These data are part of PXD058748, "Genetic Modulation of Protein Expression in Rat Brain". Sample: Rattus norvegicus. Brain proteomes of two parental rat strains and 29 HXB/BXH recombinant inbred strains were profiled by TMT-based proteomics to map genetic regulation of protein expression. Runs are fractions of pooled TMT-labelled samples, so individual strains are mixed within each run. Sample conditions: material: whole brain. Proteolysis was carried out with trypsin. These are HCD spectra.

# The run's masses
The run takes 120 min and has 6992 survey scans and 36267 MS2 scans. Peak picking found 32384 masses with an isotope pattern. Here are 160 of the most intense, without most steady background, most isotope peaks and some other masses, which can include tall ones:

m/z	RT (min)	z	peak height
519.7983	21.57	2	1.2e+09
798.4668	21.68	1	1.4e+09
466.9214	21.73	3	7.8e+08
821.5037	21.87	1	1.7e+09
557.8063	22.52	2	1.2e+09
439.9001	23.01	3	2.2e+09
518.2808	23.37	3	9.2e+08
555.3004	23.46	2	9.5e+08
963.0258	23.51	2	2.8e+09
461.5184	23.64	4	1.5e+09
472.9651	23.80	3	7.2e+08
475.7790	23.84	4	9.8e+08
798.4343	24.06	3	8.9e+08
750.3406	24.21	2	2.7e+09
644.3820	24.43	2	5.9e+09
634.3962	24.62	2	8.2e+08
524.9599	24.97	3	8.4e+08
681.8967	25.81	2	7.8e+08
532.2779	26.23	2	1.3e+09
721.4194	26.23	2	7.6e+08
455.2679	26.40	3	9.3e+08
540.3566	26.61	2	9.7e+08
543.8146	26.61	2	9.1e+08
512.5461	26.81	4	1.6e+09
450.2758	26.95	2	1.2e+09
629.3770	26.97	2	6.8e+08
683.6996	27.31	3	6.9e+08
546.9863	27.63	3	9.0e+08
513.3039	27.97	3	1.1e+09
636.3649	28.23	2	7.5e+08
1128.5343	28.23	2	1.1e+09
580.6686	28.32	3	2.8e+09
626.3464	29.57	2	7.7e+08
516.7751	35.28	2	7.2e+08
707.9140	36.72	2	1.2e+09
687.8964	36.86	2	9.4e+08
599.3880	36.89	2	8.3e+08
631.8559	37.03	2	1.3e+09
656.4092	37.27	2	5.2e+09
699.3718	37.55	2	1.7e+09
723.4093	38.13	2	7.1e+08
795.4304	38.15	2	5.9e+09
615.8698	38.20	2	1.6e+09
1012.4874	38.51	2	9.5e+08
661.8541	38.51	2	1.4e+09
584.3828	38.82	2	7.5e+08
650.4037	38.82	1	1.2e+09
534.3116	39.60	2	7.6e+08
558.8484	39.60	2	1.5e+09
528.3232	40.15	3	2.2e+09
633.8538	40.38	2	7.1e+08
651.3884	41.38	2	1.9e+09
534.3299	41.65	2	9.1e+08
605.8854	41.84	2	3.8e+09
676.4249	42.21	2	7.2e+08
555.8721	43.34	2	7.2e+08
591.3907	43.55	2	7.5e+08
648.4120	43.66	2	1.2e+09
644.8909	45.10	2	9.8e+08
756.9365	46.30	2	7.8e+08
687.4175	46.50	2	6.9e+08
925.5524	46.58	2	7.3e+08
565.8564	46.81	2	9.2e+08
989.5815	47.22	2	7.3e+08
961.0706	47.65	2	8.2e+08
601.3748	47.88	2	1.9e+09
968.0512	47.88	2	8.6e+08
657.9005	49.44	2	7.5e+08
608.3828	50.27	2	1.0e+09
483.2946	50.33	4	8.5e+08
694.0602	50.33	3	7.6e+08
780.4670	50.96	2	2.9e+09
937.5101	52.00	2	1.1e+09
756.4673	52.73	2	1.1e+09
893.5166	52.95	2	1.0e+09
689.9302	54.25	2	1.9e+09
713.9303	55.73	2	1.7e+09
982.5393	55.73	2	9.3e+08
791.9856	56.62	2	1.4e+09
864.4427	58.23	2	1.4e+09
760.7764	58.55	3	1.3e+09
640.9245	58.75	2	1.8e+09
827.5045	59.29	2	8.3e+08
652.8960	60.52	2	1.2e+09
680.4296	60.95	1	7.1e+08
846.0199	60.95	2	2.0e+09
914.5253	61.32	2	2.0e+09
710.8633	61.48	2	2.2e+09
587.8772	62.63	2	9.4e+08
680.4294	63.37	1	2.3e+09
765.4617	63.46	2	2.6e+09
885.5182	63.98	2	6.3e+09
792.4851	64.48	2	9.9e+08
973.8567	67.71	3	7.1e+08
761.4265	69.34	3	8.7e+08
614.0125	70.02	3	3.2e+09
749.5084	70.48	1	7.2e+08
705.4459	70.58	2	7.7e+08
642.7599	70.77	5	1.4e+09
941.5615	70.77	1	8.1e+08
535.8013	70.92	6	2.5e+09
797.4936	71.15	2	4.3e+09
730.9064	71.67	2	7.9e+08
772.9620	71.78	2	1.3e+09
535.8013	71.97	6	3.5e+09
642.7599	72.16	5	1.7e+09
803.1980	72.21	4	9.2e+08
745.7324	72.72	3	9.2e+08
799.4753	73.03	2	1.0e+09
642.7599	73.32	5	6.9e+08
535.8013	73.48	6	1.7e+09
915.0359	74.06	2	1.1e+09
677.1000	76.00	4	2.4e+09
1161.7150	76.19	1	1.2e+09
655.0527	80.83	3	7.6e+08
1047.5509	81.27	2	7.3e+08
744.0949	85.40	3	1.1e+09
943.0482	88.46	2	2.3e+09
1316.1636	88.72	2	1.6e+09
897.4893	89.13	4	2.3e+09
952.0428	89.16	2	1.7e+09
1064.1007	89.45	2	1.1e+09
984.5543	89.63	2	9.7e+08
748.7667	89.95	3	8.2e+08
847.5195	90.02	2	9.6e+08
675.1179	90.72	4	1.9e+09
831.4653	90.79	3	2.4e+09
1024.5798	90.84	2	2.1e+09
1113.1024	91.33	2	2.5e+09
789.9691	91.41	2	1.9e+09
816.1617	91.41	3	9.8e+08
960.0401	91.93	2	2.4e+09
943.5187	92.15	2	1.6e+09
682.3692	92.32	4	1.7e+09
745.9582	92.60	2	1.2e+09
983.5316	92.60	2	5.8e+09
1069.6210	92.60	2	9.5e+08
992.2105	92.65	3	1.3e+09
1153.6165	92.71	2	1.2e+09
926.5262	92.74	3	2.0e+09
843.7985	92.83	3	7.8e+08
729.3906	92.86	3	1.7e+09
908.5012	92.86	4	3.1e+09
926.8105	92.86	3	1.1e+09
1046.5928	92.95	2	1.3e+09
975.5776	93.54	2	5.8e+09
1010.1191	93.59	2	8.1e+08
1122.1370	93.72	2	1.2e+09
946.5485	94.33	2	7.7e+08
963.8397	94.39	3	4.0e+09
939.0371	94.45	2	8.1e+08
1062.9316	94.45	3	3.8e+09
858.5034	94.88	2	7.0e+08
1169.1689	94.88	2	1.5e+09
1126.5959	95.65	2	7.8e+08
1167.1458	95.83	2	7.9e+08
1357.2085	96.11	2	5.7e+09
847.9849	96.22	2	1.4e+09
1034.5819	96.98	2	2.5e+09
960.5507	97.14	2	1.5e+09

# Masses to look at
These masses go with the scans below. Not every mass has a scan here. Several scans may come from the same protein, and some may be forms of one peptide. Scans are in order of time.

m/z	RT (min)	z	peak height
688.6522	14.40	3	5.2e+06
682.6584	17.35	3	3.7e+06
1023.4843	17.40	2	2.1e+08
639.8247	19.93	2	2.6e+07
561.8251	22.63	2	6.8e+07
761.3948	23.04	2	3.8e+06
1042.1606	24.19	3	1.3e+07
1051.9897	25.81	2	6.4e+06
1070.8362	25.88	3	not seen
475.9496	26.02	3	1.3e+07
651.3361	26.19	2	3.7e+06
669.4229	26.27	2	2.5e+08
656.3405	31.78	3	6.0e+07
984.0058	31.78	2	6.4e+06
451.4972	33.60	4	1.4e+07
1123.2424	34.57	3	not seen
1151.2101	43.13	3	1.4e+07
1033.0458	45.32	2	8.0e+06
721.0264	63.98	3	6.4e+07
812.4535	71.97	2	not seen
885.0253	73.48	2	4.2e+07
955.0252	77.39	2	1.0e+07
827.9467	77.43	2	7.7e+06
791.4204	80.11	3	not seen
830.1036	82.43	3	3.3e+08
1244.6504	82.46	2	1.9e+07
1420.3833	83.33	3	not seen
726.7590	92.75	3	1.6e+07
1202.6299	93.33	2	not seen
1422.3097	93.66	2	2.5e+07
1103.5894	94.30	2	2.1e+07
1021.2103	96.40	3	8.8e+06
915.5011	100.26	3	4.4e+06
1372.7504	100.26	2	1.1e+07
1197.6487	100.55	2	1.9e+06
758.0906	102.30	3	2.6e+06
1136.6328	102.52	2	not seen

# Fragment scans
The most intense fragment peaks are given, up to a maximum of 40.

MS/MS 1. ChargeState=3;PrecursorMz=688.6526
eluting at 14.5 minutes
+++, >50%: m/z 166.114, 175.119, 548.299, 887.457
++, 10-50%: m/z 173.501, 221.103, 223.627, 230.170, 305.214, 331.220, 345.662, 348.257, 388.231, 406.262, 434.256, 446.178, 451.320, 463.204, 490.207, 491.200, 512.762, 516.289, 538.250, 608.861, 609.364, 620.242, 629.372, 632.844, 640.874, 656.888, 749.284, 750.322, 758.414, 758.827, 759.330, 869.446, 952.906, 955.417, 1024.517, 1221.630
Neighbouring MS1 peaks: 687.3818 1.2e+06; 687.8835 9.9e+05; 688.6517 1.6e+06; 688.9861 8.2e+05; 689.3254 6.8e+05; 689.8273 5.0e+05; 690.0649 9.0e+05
Proposed sequence: [TMTpro]-ENPPVEDSSDEDDRR (99%)
Ion assignments: y1 = 175.119; y2 = 331.220; y2++ = 166.114; y3++ = 223.627; y5++ = 345.662; y8++ = 490.207; y13++ = 758.827; b1 = 434.256; b2 = 548.299; y13-NH3++ = 750.322; a1 = 406.262; int PPVED = 538.250; whole tag = 305.214; y13++ 13C = 759.330

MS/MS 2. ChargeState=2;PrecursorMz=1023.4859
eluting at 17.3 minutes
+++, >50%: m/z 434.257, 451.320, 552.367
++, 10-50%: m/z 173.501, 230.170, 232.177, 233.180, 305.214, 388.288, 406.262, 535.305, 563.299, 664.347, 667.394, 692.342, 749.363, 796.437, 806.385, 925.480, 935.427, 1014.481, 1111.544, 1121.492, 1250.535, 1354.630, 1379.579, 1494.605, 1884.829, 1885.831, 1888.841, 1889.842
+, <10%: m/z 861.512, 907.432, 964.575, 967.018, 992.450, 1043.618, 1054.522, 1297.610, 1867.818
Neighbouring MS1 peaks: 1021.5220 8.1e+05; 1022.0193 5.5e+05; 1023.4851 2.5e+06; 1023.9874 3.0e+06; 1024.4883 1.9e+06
Proposed sequence: [TMTpro]-EEEGGEGEEEDTK[TMTpro] (99%)
Ion assignments: y1 = 451.320; y2 = 552.367; y3 = 667.394; y4 = 796.437; y5 = 925.480; y6 = 1054.522; y7 = 1111.544; y9 = 1297.610; y10 = 1354.630; b1 = 434.257; b2 = 563.299; b3 = 692.342; b4 = 749.363; b5 = 806.385; b6 = 935.427; b7 = 992.450; b8 = 1121.492; b9 = 1250.535; b10 = 1379.579; b11 = 1494.605; a1 = 406.262; a2 = 535.305; a3 = 664.347; a6 = 907.432; p-H2O++ = 1014.481; whole tag = 305.214

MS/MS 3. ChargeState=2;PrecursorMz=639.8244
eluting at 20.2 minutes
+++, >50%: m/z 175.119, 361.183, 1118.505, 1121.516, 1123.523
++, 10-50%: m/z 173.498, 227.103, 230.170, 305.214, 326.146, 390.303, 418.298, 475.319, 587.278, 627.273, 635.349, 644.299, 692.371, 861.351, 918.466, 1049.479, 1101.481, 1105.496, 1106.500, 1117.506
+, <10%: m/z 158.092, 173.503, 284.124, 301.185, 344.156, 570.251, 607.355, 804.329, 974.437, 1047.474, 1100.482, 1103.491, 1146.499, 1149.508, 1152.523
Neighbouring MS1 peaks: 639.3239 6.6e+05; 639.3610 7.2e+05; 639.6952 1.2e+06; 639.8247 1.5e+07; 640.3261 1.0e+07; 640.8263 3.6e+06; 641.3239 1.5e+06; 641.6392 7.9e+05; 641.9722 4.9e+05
Proposed sequence: [TMTpro]-LGC[Carbamidomethyl]GPEGER (99%)
Ion assignments: y1 = 175.119; y3 = 361.183; y5 = 587.278; y6 = 644.299; y7 = 804.329; y8 = 861.351; b1 = 418.298; b2 = 475.319; b3 = 635.349; b4 = 692.371; b6 = 918.466; y1-NH3 = 158.092; y3-NH3 = 344.156; y5-NH3 = 570.251; y6-NH3 = 627.273; a1 = 390.303; a3 = 607.355; int PE = 227.103; int GPE = 284.124; whole tag = 305.214

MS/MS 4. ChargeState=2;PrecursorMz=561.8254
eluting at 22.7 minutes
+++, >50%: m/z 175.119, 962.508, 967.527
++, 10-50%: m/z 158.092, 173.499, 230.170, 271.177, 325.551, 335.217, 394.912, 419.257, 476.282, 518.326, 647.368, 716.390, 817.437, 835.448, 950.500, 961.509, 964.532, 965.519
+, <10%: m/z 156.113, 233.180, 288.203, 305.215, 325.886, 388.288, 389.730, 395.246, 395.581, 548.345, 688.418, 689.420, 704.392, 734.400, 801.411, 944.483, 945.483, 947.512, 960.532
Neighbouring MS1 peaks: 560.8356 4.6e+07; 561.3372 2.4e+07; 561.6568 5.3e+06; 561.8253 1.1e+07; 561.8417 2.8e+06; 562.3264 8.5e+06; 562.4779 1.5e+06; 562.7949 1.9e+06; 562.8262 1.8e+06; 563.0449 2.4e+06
Proposed sequence: [TMTpro]-NVESTLR (99%)
Ion assignments: y1 = 175.119; y2 = 288.203; y4 = 476.282; y6 = 704.392; b1 = 419.257; b2 = 518.326; b3 = 647.368; b4 = 734.400; b5 = 835.448; y1-NH3 = 158.092; y2-NH3 = 271.177; b4-H2O = 716.390; b5-H2O = 817.437; whole tag = 305.215

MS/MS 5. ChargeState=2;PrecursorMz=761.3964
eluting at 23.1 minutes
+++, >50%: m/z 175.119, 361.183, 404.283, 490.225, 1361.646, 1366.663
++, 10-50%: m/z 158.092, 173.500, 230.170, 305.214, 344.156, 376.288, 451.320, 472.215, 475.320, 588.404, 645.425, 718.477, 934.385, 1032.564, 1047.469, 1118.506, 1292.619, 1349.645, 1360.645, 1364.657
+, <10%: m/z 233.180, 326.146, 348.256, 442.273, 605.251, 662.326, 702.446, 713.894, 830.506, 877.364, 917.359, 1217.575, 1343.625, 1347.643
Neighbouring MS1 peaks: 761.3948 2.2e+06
Proposed sequence: [TMTpro]-VAIGGQSDEGER (99%)
Ion assignments: y1 = 175.119; y3 = 361.183; y4 = 490.225; y5 = 605.251; y8 = 877.364; y9 = 934.385; y10 = 1047.469; y11 = 1118.506; b1 = 404.283; b2 = 475.320; b3 = 588.404; b4 = 645.425; b5 = 702.446; b6 = 830.506; b8 = 1032.564; y1-NH3 = 158.092; y3-NH3 = 344.156; y4-H2O = 472.215; y9-NH3 = 917.359; a1 = 376.288; whole tag = 305.214

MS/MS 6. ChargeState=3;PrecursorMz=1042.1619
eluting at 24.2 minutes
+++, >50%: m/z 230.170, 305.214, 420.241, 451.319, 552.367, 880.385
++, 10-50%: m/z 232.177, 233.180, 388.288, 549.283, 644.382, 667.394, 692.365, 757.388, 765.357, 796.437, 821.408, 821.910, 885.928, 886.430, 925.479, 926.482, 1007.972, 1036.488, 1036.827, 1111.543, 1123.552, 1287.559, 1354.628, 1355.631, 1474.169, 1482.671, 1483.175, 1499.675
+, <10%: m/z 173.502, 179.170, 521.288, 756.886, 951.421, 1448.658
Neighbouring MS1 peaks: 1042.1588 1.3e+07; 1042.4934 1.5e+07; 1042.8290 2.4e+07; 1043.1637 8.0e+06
Against scan 2, this peptide measures about 1078.51 Da heavier. Recurring here: that scan's y1, y2, y3, y4, y5, y7 and y10.
Proposed sequence: [TMTpro]-DESEDAK[TMTpro]EEEGGEGEEEDTK[TMTpro] (99%)
Ion assignments: y1 = 451.319; y2 = 552.367; y3 = 667.394; y4 = 796.437; y5 = 925.479; y7 = 1111.543; y10 = 1354.628; b1 = 420.241; b2 = 549.283; b4 = 765.357; b5 = 880.385; b6 = 951.421; b7++ = 692.365; b8++ = 756.886; b9++ = 821.408; b10++ = 885.928; a2 = 521.288; p-NH3+++ = 1036.488; whole tag = 305.214; b8++ 13C = 757.388; b9++ 13C = 821.910; b10++ 13C = 886.430; p-NH3+++ 13C = 1036.827; y10 13C = 1355.631

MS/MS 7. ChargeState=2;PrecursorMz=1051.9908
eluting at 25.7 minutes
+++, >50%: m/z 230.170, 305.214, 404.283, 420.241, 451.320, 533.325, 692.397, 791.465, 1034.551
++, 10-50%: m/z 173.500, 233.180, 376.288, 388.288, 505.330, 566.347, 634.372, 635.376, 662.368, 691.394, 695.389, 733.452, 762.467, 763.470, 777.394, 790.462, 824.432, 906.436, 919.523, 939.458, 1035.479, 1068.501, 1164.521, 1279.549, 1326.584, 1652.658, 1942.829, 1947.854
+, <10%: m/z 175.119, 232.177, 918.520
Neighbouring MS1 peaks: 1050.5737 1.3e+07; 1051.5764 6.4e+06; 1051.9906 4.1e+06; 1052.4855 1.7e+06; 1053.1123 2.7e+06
Proposed sequence: [TMTpro]-VEEDEEEDEEDK[TMTpro] (99%)
Ion assignments: y1 = 451.320; y2 = 566.347; y3 = 695.389; y4 = 824.432; y5 = 939.458; y6 = 1068.501; y8 = 1326.584; b1 = 404.283; b2 = 533.325; b3 = 662.368; b4 = 777.394; b5 = 906.436; b6 = 1035.479; b7 = 1164.521; b8 = 1279.549; b11 = 1652.658; a1 = 376.288; a2 = 505.330; a3 = 634.372; whole tag = 305.214

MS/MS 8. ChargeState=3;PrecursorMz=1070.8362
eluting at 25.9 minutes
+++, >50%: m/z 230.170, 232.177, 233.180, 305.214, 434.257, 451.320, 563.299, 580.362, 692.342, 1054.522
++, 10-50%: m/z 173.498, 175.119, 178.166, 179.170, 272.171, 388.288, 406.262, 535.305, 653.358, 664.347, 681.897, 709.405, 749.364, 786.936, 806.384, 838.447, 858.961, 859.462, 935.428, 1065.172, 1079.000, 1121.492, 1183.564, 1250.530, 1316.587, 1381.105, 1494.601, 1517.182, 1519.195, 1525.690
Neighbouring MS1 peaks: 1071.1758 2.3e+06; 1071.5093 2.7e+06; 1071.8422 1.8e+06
Against scan 2, the neutral mass is about 1164.53 Da heavier. Shared peaks include that scan's b3, b4, b5, b6, b8, b9, b11 and y1.
Proposed sequence: [TMTpro]-EEEGGEGEEEDTK[TMTpro]ESEEEEK[TMTpro] (99%)
Ion assignments: y1 = 451.320; y2 = 580.362; y3 = 709.405; y4 = 838.447; y6 = 1054.522; y7 = 1183.564; y9++ = 858.961; b1 = 434.257; b2 = 563.299; b3 = 692.342; b4 = 749.364; b5 = 806.384; b6 = 935.428; b8 = 1121.492; b9 = 1250.530; b11 = 1494.601; b14++ = 1079.000; a1 = 406.262; a2 = 535.305; a3 = 664.347; p-NH3+++ = 1065.172; whole tag = 305.214; y9++ 13C = 859.462

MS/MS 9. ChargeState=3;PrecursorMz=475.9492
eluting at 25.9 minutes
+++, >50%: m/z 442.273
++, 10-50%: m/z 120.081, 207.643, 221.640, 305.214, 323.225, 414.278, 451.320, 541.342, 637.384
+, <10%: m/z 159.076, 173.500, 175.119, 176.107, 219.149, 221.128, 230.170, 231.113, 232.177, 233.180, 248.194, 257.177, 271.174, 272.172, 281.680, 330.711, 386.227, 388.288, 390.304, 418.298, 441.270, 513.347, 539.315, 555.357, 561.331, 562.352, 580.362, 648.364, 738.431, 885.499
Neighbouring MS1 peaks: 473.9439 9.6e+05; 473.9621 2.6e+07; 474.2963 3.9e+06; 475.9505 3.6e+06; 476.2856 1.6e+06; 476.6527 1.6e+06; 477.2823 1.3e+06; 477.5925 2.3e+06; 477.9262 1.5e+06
Proposed sequence: [TMTpro]-HVFTGEK[TMTpro] (99%)
Ion assignments: y1 = 451.320; y2 = 580.362; y3 = 637.384; y4 = 738.431; y5 = 885.499; b1 = 442.273; b1++ = 221.640; b2 = 541.342; b2++ = 271.174; y2-H2O = 562.352; y2-H2O++ = 281.680; b4-H2O++ = 386.227; a1 = 414.278; a2 = 513.347; int TG = 159.076; imm F = 120.081; whole tag = 305.214

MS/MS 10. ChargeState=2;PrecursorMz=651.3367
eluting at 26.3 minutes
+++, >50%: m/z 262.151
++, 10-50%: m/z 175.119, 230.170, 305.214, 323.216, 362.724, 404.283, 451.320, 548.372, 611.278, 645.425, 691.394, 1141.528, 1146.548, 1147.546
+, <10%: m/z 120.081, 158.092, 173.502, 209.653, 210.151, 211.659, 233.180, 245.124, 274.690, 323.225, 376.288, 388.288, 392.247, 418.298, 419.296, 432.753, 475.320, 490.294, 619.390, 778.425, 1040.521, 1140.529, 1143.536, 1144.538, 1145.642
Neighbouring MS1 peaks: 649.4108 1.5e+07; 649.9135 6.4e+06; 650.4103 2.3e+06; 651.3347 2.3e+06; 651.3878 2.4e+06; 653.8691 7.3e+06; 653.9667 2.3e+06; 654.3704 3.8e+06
Proposed sequence: [TMTpro]-VATDSFDSR (99%)
Ion assignments: y1 = 175.119; y2 = 262.151; y5 = 611.278; b1 = 404.283; b2 = 475.320; b4 = 691.394; b5 = 778.425; b7 = 1040.521; y1-NH3 = 158.092; y2-NH3 = 245.124; a1 = 376.288; a3 = 548.372; imm F = 120.081; whole tag = 305.214

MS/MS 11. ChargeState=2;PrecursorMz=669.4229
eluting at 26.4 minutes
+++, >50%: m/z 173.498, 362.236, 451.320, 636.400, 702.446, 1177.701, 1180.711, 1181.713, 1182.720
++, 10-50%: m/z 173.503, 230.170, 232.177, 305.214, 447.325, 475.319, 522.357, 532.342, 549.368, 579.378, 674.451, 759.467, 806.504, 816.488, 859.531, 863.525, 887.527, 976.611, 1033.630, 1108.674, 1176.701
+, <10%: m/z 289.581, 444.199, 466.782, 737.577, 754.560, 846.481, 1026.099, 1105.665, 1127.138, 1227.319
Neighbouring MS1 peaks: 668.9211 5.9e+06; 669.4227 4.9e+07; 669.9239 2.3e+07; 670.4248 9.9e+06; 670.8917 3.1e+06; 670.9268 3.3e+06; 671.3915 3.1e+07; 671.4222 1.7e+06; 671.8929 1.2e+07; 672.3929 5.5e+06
Proposed sequence: [TMTpro]-GILNGQK[TMTpro] (60%)
Ion assignments: y1 = 451.320; y2 = 579.378; y3 = 636.400; y5 = 863.525; y6 = 976.611; b1 = 362.236; b2 = 475.319; b4 = 702.446; b5 = 759.467; b6 = 887.527; a2 = 447.325; a4 = 674.451; a6 = 859.531; whole tag = 305.214

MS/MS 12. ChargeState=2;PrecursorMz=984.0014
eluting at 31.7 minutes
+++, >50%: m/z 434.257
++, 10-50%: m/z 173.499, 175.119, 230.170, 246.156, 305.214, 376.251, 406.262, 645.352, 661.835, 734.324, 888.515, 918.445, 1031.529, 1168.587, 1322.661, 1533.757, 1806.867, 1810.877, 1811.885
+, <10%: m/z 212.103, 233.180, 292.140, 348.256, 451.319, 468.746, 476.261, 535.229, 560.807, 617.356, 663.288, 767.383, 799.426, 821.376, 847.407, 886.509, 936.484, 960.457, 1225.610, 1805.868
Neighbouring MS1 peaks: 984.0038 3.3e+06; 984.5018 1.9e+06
Proposed sequence: [TMTpro]-EPNPGHLAIAQC[Carbamidomethyl]EAR (90%)
Ion assignments: y1 = 175.119; y2 = 246.156; y4 = 535.229; y5 = 663.288; y6 = 734.324; y7 = 847.407; y8 = 918.445; y9 = 1031.529; y10 = 1168.587; y11 = 1225.610; y12 = 1322.661; y12++ = 661.835; y14 = 1533.757; y14++ = 767.383; b1 = 434.257; b3 = 645.352; b5 = 799.426; b6 = 936.484; b8++ = 560.807; a1 = 406.262; int PN = 212.103; int PGH = 292.140; int PGHLA = 476.261; whole tag = 305.214

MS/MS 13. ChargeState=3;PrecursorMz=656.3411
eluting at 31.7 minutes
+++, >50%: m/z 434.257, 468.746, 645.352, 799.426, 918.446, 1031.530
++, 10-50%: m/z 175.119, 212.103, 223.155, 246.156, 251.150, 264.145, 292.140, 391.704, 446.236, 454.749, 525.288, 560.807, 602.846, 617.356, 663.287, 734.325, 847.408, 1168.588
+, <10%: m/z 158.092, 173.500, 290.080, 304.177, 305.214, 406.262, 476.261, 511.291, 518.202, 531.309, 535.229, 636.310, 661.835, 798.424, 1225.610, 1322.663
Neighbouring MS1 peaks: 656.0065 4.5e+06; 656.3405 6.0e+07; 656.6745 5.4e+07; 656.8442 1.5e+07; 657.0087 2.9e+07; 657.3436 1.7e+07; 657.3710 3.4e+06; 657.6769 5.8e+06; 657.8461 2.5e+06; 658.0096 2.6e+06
The same neutral mass as scan 12, in a different charge state and at about the same time. Recurring here: scan 12's y6, y7, y8, y9, y10, y11, y12 and y12++.
Proposed sequence: [TMTpro]-EPNPGHLAIAQC[Carbamidomethyl]EAR (99%)
Ion assignments: y1 = 175.119; y2 = 246.156; y4 = 535.229; y5 = 663.287; y6 = 734.325; y7 = 847.408; y8 = 918.446; y9 = 1031.530; y10 = 1168.588; y11 = 1225.610; y12 = 1322.663; y12++ = 661.835; b1 = 434.257; b2 = 531.309; b3 = 645.352; b5 = 799.426; b6++ = 468.746; b7++ = 525.288; b8++ = 560.807; y1-NH3 = 158.092; y4-NH3 = 518.202; a1 = 406.262; int PN = 212.103; int HL-CO = 223.155; int HL = 251.150; int C[Carbamidomethyl]E = 290.080; int PGH = 292.140; int PGHLA = 476.261; whole tag = 305.214

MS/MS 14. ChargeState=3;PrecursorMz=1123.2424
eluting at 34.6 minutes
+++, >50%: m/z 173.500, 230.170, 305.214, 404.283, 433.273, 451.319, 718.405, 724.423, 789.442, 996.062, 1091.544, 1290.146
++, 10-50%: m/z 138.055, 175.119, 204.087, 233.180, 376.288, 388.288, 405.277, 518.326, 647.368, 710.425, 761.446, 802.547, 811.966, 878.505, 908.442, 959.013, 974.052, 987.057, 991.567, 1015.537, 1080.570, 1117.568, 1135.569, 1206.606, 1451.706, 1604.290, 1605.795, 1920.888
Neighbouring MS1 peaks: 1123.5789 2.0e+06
Proposed sequence: [TMTpro]-VNEAAPEK[TMTpro]PQEDSGTAGGISSTSASVNR (90%)
Ion assignments: y1 = 175.119; y9 = 908.442; y12 = 1135.569; y13 = 1206.606; y16 = 1451.706; y20 = 1920.888; y23++ = 1290.146; b1 = 404.283; b2 = 518.326; b3 = 647.368; b4 = 718.405; b5 = 789.442; b7 = 1015.537; b8++ = 724.423; b12++ = 959.013; a1 = 376.288; a5 = 761.446; p-NH3+++ = 1117.568; whole tag = 305.214

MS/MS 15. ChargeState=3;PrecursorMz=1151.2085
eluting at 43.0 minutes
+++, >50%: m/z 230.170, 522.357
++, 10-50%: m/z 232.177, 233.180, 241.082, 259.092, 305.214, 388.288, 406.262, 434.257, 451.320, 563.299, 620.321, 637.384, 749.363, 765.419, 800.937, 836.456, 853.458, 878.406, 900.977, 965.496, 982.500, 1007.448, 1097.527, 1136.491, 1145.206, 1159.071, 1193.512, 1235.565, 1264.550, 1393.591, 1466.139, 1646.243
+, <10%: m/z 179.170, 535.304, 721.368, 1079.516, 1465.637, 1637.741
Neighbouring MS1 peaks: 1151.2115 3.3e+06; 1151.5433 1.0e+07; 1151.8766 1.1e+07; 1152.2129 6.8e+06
Proposed sequence: [TMTpro]-EEGEEEEGAEEEEAAK[TMTpro]DESEDAK[TMTpro] (99%)
Ion assignments: y1 = 451.320; y2 = 522.357; y3 = 637.384; y5 = 853.458; y6 = 982.500; y7 = 1097.527; y8++ = 765.419; y9++ = 800.937; y10++ = 836.456; y11++ = 900.977; y12++ = 965.496; b1 = 434.257; b2 = 563.299; b3 = 620.321; b4 = 749.363; b5 = 878.406; b6 = 1007.448; b7 = 1136.491; b8 = 1193.512; b9 = 1264.550; b10 = 1393.591; b17++ = 1235.565; b21++ = 1465.637; y7-H2O = 1079.516; a1 = 406.262; a2 = 535.304; a4 = 721.368; p-H2O+++ = 1145.206; int EE-H2O = 241.082; int EE = 259.092; whole tag = 305.214; b21++ 13C = 1466.139

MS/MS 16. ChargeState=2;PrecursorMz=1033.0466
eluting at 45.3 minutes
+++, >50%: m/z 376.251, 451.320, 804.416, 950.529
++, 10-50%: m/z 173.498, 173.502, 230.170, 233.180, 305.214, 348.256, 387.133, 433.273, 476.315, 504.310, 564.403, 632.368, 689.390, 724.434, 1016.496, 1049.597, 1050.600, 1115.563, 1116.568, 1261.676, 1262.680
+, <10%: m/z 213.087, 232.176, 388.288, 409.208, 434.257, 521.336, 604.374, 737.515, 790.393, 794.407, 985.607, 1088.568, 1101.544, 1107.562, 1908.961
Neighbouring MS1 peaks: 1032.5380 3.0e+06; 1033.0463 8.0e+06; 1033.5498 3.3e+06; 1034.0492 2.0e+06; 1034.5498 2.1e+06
Proposed sequence: [TMTpro]-AGAQGDPDVPEC[Carbamidomethyl]LK[TMTpro] (99%)
Ion assignments: y1 = 451.320; y2 = 564.403; y3 = 724.434; y5 = 950.529; y6 = 1049.597; y8 = 1261.676; b1 = 376.251; b2 = 433.273; b3 = 504.310; b4 = 632.368; b5 = 689.390; b6 = 804.416; b8 = 1016.496; b9 = 1115.563; a1 = 348.256; a3 = 476.315; a4 = 604.374; int DP = 213.087; int PEC[Carbamidomethyl] = 387.133; int PDVP = 409.208; whole tag = 305.214; y6 13C = 1050.600; b9 13C = 1116.568

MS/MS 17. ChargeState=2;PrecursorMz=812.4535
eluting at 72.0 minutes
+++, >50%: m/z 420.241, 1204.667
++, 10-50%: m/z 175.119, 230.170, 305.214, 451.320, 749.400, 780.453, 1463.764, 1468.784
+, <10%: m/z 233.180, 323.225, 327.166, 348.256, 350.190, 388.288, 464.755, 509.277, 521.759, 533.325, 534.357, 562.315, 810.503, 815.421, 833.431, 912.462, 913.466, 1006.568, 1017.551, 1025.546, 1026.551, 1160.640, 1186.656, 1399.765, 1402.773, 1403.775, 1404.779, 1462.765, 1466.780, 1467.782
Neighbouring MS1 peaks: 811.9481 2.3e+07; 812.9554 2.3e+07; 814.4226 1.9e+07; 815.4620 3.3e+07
Proposed sequence: [TMTpro]-DPTGASIALFTAR (90%)
Ion assignments: y1 = 175.119; y10 = 1006.568; y12 = 1204.667; b1 = 420.241; b6 = 833.431; b8 = 1017.551; y12-H2O = 1186.656; b6-H2O = 815.421; int PTGA = 327.166; whole tag = 305.214

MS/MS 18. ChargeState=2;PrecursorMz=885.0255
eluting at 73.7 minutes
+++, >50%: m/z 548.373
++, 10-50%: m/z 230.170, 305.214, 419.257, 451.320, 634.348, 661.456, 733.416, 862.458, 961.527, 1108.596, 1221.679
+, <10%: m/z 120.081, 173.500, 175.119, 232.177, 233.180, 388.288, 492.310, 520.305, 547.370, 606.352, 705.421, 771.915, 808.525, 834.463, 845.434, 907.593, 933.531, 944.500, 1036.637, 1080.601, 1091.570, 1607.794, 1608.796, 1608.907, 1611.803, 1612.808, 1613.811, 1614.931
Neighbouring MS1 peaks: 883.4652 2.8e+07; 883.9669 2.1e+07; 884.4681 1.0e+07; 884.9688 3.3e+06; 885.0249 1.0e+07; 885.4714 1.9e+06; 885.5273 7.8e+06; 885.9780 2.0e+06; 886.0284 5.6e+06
Proposed sequence: [TMTpro]-NTNVEVFLPK[TMTpro] (99%)
Ion assignments: y1 = 451.320; y2 = 548.373; y3 = 661.456; y4 = 808.525; y5 = 907.593; y6 = 1036.637; b1 = 419.257; b2 = 520.305; b3 = 634.348; b4 = 733.416; b5 = 862.458; b6 = 961.527; b7 = 1108.596; b8 = 1221.679; b5-NH3 = 845.434; b6-NH3 = 944.500; b7-NH3 = 1091.570; a2 = 492.310; a3 = 606.352; a4 = 705.421; a5 = 834.463; a6 = 933.531; a7 = 1080.601; imm F = 120.081; whole tag = 305.214

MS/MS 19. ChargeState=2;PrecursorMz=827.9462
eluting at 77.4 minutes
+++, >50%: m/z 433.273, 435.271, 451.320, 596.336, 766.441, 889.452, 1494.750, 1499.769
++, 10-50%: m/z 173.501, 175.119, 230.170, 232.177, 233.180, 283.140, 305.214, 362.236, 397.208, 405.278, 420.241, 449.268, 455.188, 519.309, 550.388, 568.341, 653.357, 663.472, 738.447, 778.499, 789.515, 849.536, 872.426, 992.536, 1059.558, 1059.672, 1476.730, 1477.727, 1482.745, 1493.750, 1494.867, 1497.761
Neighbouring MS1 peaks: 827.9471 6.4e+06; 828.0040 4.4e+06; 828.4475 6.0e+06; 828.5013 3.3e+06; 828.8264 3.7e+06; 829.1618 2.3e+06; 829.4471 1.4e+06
Proposed sequence: [TMTpro]-GSFGLPGQGDFLR (99%)
Ion assignments: y1 = 175.119; y3 = 435.271; y8 = 889.452; y10 = 1059.558; b1 = 362.236; b2 = 449.268; b3 = 596.336; b4 = 653.357; b5 = 766.441; y8-NH3 = 872.426; a3 = 568.341; a5 = 738.447; int PGQ = 283.140; int PGQGD = 455.188; whole tag = 305.214

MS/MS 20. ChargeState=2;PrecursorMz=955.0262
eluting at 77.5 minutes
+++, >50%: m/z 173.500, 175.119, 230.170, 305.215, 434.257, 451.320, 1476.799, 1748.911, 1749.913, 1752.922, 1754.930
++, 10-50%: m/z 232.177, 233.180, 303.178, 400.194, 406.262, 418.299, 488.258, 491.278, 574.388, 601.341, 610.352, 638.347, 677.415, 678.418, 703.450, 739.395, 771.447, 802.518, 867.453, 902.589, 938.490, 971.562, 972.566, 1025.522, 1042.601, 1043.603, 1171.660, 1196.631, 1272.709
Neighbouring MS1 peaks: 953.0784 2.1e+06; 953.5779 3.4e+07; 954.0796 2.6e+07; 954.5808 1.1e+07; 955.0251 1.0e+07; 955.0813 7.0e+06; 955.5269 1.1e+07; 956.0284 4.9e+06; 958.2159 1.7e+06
Proposed sequence: [TMTpro]-EGFTQASLGLLANQR (99%)
Ion assignments: y1 = 175.119; y2 = 303.178; y4 = 488.258; y5 = 601.341; y7 = 771.447; y9 = 971.562; y10 = 1042.601; b1 = 434.257; b2 = 491.278; b3 = 638.347; b4 = 739.395; b5 = 867.453; b6 = 938.490; b7 = 1025.522; y3-NH3 = 400.194; a1 = 406.262; a3 = 610.352; whole tag = 305.215

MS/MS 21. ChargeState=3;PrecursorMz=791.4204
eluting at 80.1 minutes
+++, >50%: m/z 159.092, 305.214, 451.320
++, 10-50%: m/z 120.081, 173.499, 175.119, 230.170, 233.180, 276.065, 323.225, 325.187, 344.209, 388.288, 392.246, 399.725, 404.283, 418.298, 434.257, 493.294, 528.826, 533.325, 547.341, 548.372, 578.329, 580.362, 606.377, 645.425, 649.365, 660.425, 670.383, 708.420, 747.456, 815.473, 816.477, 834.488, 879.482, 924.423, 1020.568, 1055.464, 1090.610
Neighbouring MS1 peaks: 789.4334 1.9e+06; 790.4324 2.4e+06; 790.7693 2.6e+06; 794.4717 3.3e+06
Proposed sequence: [TMTpro]-ELLSSWVQSNSEQEK[TMTpro] (99%)
Ion assignments: y1 = 451.320; y2 = 580.362; y3 = 708.420; b1 = 434.257; b2 = 547.341; b3 = 660.425; b4 = 747.456; b5 = 834.488; b6 = 1020.568; b5-H2O = 816.477; imm W = 159.092; whole tag = 305.214

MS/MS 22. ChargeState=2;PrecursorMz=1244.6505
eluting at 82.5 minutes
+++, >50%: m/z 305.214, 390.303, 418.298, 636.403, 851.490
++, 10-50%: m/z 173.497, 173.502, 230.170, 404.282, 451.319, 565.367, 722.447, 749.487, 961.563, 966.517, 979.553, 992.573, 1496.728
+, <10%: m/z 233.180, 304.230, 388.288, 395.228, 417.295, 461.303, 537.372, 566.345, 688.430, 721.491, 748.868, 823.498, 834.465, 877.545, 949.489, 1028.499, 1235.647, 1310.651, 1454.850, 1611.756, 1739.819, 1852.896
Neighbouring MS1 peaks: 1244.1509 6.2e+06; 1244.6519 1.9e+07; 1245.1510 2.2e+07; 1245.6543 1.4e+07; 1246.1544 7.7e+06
Proposed sequence: [TMTpro]-IFALQDWSQEDERDK[TMTpro] (99%)
Ion assignments: y1 = 451.319; y2 = 566.345; y3 = 722.447; y4 = 851.490; y5 = 966.517; y8 = 1310.651; y9 = 1496.728; y9++ = 748.868; y10 = 1611.756; y11 = 1739.819; y12 = 1852.896; b1 = 418.298; b2 = 565.367; b3 = 636.403; b4 = 749.487; b5 = 877.545; b6 = 992.573; y4-NH3 = 834.465; y5-NH3 = 949.489; a1 = 390.303; a2 = 537.372; a4 = 721.491; p-H2O++ = 1235.647; whole tag = 305.214

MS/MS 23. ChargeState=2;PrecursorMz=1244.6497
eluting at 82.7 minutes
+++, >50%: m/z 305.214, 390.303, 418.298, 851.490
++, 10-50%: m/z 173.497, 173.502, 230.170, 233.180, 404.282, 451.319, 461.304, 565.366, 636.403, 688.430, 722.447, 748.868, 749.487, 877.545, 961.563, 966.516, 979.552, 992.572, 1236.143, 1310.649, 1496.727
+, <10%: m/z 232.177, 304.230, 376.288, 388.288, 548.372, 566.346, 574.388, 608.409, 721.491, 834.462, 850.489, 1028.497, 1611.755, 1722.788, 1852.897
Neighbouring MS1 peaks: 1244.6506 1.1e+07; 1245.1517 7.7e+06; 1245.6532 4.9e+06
The same precursor as scan 22 and at about the same time. Recurring here: that scan's y3, y4, y5, y8, y9, y9++, y10 and y12.
Proposed sequence: [TMTpro]-IFALQDWSQEDERDK[TMTpro] (99%)
Ion assignments: y1 = 451.319; y2 = 566.346; y3 = 722.447; y4 = 851.490; y5 = 966.516; y8 = 1310.649; y9 = 1496.727; y9++ = 748.868; y10 = 1611.755; y12 = 1852.897; b1 = 418.298; b2 = 565.366; b3 = 636.403; b4 = 749.487; b5 = 877.545; b6 = 992.572; y4-NH3 = 834.462; y11-NH3 = 1722.788; a1 = 390.303; a3 = 608.409; a4 = 721.491; p-NH3++ = 1236.143; whole tag = 305.214

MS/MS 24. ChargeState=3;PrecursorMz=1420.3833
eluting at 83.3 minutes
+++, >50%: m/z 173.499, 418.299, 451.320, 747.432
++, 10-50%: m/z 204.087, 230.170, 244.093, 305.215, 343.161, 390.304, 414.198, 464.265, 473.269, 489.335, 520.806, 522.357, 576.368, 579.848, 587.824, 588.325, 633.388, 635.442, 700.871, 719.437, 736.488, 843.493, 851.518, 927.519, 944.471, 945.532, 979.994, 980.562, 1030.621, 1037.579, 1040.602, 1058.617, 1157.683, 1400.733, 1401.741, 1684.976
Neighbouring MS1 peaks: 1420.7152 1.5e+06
Proposed sequence: [TMTpro]-LASGNPTIVQDAIVESSEGEATQQEPEHGEDTIAK[TMTpro] (99%)
Ion assignments: y1 = 451.320; y2 = 522.357; y3 = 635.442; y4 = 736.488; y5 = 851.518; y6 = 980.562; y7 = 1037.579; y8++ = 587.824; y10 = 1400.733; y10++ = 700.871; b1 = 418.299; b2 = 489.335; b3 = 576.368; b4 = 633.388; b5 = 747.432; b7 = 945.532; b8 = 1058.617; b9 = 1157.683; b7-H2O = 927.519; b8-H2O = 1040.602; a1 = 390.304; a5 = 719.437; a8 = 1030.621; int QD = 244.093; int VQD = 343.161; int VQDA = 414.198; whole tag = 305.215; y8++ 13C = 588.325; y10 13C = 1401.741

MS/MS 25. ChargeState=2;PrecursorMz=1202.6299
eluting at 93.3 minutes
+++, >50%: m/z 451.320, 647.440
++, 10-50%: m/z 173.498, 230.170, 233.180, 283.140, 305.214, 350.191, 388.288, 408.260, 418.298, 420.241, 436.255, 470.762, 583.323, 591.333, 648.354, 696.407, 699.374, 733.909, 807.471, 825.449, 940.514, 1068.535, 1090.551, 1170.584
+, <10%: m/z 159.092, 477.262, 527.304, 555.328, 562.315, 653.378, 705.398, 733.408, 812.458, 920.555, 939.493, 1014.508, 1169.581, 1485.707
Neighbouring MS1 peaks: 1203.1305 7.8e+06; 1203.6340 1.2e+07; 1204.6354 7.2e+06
Proposed sequence: [TMTpro]-MFLENETWELC[Carbamidomethyl]PVK[TMTpro] (99%)
Ion assignments: y1 = 451.320; y3 = 647.440; y4 = 807.471; y5 = 920.555; b1 = 436.255; b2 = 583.323; b3 = 696.407; b4 = 825.449; b5 = 939.493; b6 = 1068.535; b7 = 1169.581; a1 = 408.260; a2 = 555.328; imm W = 159.092; whole tag = 305.214; b7 13C = 1170.584

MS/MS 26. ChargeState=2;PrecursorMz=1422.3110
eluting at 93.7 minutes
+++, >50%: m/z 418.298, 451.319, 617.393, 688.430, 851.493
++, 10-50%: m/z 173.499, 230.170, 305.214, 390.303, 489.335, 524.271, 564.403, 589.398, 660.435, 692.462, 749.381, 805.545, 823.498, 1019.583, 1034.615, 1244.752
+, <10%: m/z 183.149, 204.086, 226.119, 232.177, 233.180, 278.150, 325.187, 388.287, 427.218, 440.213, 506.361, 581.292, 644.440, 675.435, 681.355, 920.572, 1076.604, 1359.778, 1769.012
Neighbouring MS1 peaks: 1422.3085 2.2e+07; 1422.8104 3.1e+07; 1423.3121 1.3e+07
Proposed sequence: [TMTpro]-LAQAYPAGPPTLDPINDLQLK[TMTpro] (99%)
Ion assignments: y1 = 451.319; y2 = 564.403; y3 = 692.462; y4 = 805.545; y5 = 920.572; y6 = 1034.615; y8 = 1244.752; y9 = 1359.778; b1 = 418.298; b2 = 489.335; b3 = 617.393; b4 = 688.430; b5 = 851.493; b7 = 1019.583; b8 = 1076.604; y3-NH3 = 675.435; a1 = 390.303; a3 = 589.398; a4 = 660.435; a5 = 823.498; int PAG = 226.119; int PIN = 325.187; int PTLD = 427.218; int DPIN = 440.213; int PPTLD = 524.271; int PINDLQ = 681.355; whole tag = 305.214

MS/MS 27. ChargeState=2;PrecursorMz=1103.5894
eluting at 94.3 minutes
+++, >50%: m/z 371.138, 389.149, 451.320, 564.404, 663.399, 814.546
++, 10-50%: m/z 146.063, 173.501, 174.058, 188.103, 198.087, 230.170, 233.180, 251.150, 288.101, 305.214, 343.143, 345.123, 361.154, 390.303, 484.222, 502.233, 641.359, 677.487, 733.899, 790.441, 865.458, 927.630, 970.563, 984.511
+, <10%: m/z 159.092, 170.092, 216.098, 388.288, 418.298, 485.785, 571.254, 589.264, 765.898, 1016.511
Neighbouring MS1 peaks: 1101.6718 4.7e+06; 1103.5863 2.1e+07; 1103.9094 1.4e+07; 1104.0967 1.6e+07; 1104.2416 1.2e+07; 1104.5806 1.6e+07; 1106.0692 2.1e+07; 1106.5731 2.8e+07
Proposed sequence: [Acetyl]-MNTLSEANGTFAIHLLK[TMTpro] (90%)
Ion assignments: y1 = 451.320; y2 = 564.404; y3 = 677.487; y4 = 814.546; y5 = 927.630; b1 = 174.058; b2 = 288.101; b3 = 389.149; b4 = 502.233; b5 = 589.264; b3-H2O = 371.138; b4-H2O = 484.222; b5-H2O = 571.254; a1 = 146.063; a3 = 361.154; int NT-CO = 188.103; int NT-H2O = 198.087; int NT = 216.098; int IH = 251.150; whole tag = 305.214

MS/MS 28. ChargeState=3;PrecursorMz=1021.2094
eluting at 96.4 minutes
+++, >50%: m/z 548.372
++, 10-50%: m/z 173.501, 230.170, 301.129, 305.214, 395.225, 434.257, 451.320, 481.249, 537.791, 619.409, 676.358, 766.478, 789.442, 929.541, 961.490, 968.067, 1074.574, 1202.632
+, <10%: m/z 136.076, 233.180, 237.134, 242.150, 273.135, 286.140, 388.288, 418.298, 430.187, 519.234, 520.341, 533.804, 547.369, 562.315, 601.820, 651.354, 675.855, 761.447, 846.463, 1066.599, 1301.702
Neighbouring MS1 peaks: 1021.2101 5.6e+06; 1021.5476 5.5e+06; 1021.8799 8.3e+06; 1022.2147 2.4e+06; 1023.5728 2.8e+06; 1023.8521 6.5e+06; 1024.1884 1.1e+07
Proposed sequence: [TMTpro]-EQNIGDIQVLDGYFVHYFAPK[TMTpro] (99%)
Ion assignments: y1 = 451.320; y2 = 548.372; y3 = 619.409; y4 = 766.478; y5 = 929.541; y6 = 1066.599; y6++ = 533.804; b1 = 434.257; b2 = 562.315; b3 = 676.358; b4 = 789.442; b5 = 846.463; b6 = 961.490; b7 = 1074.574; b8 = 1202.632; b9 = 1301.702; a4 = 761.447; int VH = 237.134; int IQ = 242.150; int HY-CO = 273.135; int IGD = 286.140; int HY = 301.129; int HYFA = 519.234; imm Y = 136.076; whole tag = 305.214

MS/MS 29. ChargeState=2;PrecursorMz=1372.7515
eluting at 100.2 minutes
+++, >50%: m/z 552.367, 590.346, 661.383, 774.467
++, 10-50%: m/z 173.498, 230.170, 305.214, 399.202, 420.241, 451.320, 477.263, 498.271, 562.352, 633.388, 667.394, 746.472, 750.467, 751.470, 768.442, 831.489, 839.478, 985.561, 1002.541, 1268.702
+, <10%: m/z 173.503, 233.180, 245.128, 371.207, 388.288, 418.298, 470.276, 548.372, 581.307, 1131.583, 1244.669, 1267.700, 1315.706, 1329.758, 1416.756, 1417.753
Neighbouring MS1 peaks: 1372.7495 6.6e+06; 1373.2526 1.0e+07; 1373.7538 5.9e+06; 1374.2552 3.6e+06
Proposed sequence: [TMTpro]-DGLALGPGPFVTALEYATDTK[TMTpro] (99%)
Ion assignments: y1 = 451.320; y2 = 552.367; y3 = 667.394; y4 = 768.442; y5 = 839.478; y6 = 1002.541; y7 = 1131.583; y8 = 1244.669; y9 = 1315.706; y10 = 1416.756; b1 = 420.241; b2 = 477.263; b3 = 590.346; b4 = 661.383; b5 = 774.467; b6 = 831.489; b8 = 985.561; a3 = 562.352; a4 = 633.388; a5 = 746.472; int PF = 245.128; int PGPF = 399.202; int PGPFV = 498.271; whole tag = 305.214; y10 13C = 1417.753

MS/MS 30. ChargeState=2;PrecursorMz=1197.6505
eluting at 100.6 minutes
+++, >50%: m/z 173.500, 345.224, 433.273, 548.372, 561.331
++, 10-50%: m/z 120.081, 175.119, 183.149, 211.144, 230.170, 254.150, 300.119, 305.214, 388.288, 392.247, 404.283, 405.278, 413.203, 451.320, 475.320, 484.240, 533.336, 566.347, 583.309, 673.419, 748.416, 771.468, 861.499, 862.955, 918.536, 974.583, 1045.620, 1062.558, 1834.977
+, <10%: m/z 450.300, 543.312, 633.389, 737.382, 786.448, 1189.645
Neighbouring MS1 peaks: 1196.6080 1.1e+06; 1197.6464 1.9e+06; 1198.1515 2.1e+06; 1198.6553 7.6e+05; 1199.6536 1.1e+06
Proposed sequence: [TMTpro]-QQPLFSLVDFEQVVDGIR (90%)
Ion assignments: y1 = 175.119; y3 = 345.224; y7 = 786.448; y9 = 1062.558; b1 = 433.273; b2 = 561.331; b4 = 771.468; b5 = 918.536; a1 = 405.278; a2 = 533.336; imm F = 120.081; whole tag = 305.214

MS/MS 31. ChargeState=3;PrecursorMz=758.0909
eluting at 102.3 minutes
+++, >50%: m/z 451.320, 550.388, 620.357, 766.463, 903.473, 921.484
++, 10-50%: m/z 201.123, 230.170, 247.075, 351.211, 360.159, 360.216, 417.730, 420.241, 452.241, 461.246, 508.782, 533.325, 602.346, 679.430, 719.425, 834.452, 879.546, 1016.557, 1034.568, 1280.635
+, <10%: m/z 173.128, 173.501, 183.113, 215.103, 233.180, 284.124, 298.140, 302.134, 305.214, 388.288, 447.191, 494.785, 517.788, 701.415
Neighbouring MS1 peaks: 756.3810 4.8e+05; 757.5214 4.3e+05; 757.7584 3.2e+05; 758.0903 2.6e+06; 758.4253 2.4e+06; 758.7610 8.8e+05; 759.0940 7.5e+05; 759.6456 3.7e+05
Proposed sequence: [TMTpro]-DLSVDSLMDILSEVK[TMTpro] (99%)
Ion assignments: y1 = 451.320; y2 = 550.388; y3 = 679.430; y4 = 766.463; y5 = 879.546; b1 = 420.241; b2 = 533.325; b3 = 620.357; b4 = 719.425; b5 = 834.452; b6 = 921.484; b7 = 1034.568; b9 = 1280.635; b3-H2O = 602.346; b4-H2O = 701.415; b6-H2O = 903.473; b7-H2O = 1016.557; int LS-CO = 173.128; int LS-H2O = 183.113; int LS = 201.123; int VD = 215.103; int MD = 247.075; int SVD-H2O = 284.124; int SVD = 302.134; int LMD = 360.159; int DSLM = 447.191; whole tag = 305.214

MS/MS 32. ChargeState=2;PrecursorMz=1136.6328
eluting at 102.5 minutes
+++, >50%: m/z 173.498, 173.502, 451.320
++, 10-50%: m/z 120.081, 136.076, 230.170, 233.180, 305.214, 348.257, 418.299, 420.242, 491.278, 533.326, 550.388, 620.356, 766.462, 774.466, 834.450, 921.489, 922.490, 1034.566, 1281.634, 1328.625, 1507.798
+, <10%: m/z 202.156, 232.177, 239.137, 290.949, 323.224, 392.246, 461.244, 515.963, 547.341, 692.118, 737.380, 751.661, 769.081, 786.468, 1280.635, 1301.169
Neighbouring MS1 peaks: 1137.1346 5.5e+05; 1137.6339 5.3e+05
The same neutral mass as scan 31, in a different charge state and at about the same time. Recurring here: scan 31's b3, b5, b6, b7, b9, y1, y2 and y4.
Proposed sequence: [TMTpro]-DLSVDSLMDILSEVK[TMTpro] (99%)
Ion assignments: y1 = 451.320; y2 = 550.388; y4 = 766.462; b1 = 420.242; b2 = 533.326; b3 = 620.356; b5 = 834.450; b6 = 921.489; b7 = 1034.566; b9 = 1280.635; a1 = 392.246; whole tag = 305.214; b9 13C = 1281.634

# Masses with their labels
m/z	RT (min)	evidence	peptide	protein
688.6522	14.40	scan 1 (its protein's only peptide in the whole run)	[TMTpro]-ENPPVEDSSDEDDRR	Stt3b (rests on one peptide)
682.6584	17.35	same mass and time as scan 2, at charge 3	[TMTpro]-EEEGGEGEEEDTK[TMTpro]	Nefl
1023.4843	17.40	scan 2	[TMTpro]-EEEGGEGEEEDTK[TMTpro]	Nefl
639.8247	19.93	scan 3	[TMTpro]-LGC[Carbamidomethyl]GPEGER	Prkca (or a close relative)
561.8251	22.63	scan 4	[TMTpro]-NVESTLR	Rock2
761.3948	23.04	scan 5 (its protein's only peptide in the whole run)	[TMTpro]-VAIGGQSDEGER	Aldh3b1 (rests on one peptide)
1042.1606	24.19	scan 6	[TMTpro]-DESEDAK[TMTpro]EEEGGEGEEEDTK[TMTpro]	Nefl
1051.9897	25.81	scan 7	[TMTpro]-VEEDEEEDEEDK[TMTpro]	Snrk
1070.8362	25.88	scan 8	[TMTpro]-EEEGGEGEEEDTK[TMTpro]ESEEEEK[TMTpro]	Nefl
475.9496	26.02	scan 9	[TMTpro]-HVFTGEK[TMTpro]	Snrk
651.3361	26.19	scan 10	[TMTpro]-VATDSFDSR	Wdfy3
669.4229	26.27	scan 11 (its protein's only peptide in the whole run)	[TMTpro]-GILNGQK[TMTpro] (uncertain)	Baz1b, if the peptide is right (rests on one peptide)
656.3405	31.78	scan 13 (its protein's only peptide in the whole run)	[TMTpro]-EPNPGHLAIAQC[Carbamidomethyl]EAR	Sirt5 (rests on one peptide)
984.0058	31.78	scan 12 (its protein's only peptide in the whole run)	[TMTpro]-EPNPGHLAIAQC[Carbamidomethyl]EAR	Sirt5 (rests on one peptide)
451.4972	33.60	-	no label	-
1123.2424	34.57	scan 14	[TMTpro]-VNEAAPEK[TMTpro]PQEDSGTAGGISSTSASVNR	Ubr4
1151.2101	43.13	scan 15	[TMTpro]-EEGEEEEGAEEEEAAK[TMTpro]DESEDAK[TMTpro]	Nefl
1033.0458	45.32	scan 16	[TMTpro]-AGAQGDPDVPEC[Carbamidomethyl]LK[TMTpro]	Ubr4
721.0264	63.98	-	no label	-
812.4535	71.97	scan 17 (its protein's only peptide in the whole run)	[TMTpro]-DPTGASIALFTAR	Ptpn9 (rests on one peptide)
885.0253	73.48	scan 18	[TMTpro]-NTNVEVFLPK[TMTpro]	Serpinb9
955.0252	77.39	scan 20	[TMTpro]-EGFTQASLGLLANQR	Vps50
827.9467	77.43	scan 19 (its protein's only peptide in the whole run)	[TMTpro]-GSFGLPGQGDFLR	Pitpnm2 (rests on one peptide)
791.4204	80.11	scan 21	[TMTpro]-ELLSSWVQSNSEQEK[TMTpro]	Itih5
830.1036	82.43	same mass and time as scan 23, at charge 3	[TMTpro]-IFALQDWSQEDERDK[TMTpro]	Sucla2
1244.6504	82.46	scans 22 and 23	[TMTpro]-IFALQDWSQEDERDK[TMTpro]	Sucla2
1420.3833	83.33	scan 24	[TMTpro]-LASGNPTIVQDAIVESSEGEATQQEPEHGEDTIAK[TMTpro]	Wdfy3
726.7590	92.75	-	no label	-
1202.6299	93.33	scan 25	[TMTpro]-MFLENETWELC[Carbamidomethyl]PVK[TMTpro]	Vps50
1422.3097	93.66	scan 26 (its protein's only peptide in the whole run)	[TMTpro]-LAQAYPAGPPTLDPINDLQLK[TMTpro]	Skic2 (rests on one peptide)
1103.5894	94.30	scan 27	[Acetyl]-MNTLSEANGTFAIHLLK[TMTpro]	Serpinb9
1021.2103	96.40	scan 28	[TMTpro]-EQNIGDIQVLDGYFVHYFAPK[TMTpro]	Itih5
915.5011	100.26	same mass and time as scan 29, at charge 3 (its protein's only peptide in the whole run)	[TMTpro]-DGLALGPGPFVTALEYATDTK[TMTpro]	Hdhd2 (rests on one peptide)
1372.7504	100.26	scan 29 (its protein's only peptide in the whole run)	[TMTpro]-DGLALGPGPFVTALEYATDTK[TMTpro]	Hdhd2 (rests on one peptide)
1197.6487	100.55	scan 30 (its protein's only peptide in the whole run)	[TMTpro]-QQPLFSLVDFEQVVDGIR	Tubgcp4 (rests on one peptide)
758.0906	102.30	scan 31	[TMTpro]-DLSVDSLMDILSEVK[TMTpro]	Uba6
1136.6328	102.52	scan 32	[TMTpro]-DLSVDSLMDILSEVK[TMTpro]	Uba6

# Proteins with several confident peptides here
- Scans 2, 6, 8 and 15: 4 peptides of Neurofilament light polypeptide (Nefl, P19527). These scans cover residues 485-527 of its 542 residues.
- Scans 7 and 9: 2 peptides of SNF-related serine/threonine-protein kinase (Snrk, Q63553). These scans cover residues 35-41 and 445-456 of its 746 residues.
- Scans 10 and 24: 2 peptides of WD repeat and FYVE domain-containing protein 3 (Wdfy3, A0A8I6A7K7). These scans cover residues 775-783 and 2445-2479 of its 3525 residues.
- Scans 14 and 16: 2 peptides of E3 ubiquitin-protein ligase UBR4 (Ubr4, Q2TL32). These scans cover residues 768-781 and 3778-3805 of its 5194 residues.
- Scans 18 and 27: 2 peptides of Serpin family B member 9 (Serpinb9, A0A8I6A0T8). These scans cover residues 23-39 and 284-293 of its 396 residues.
- Scans 20 and 25: 2 peptides of Syndetin (Vps50, F1LSG8). These scans cover residues 148-162 and 462-475 of its 964 residues.
- Scans 21 and 28: 2 peptides of Inter-alpha-trypsin inhibitor heavy chain 5 (Itih5, M0RAR2). These scans cover residues 311-331 and 628-642 of its 997 residues.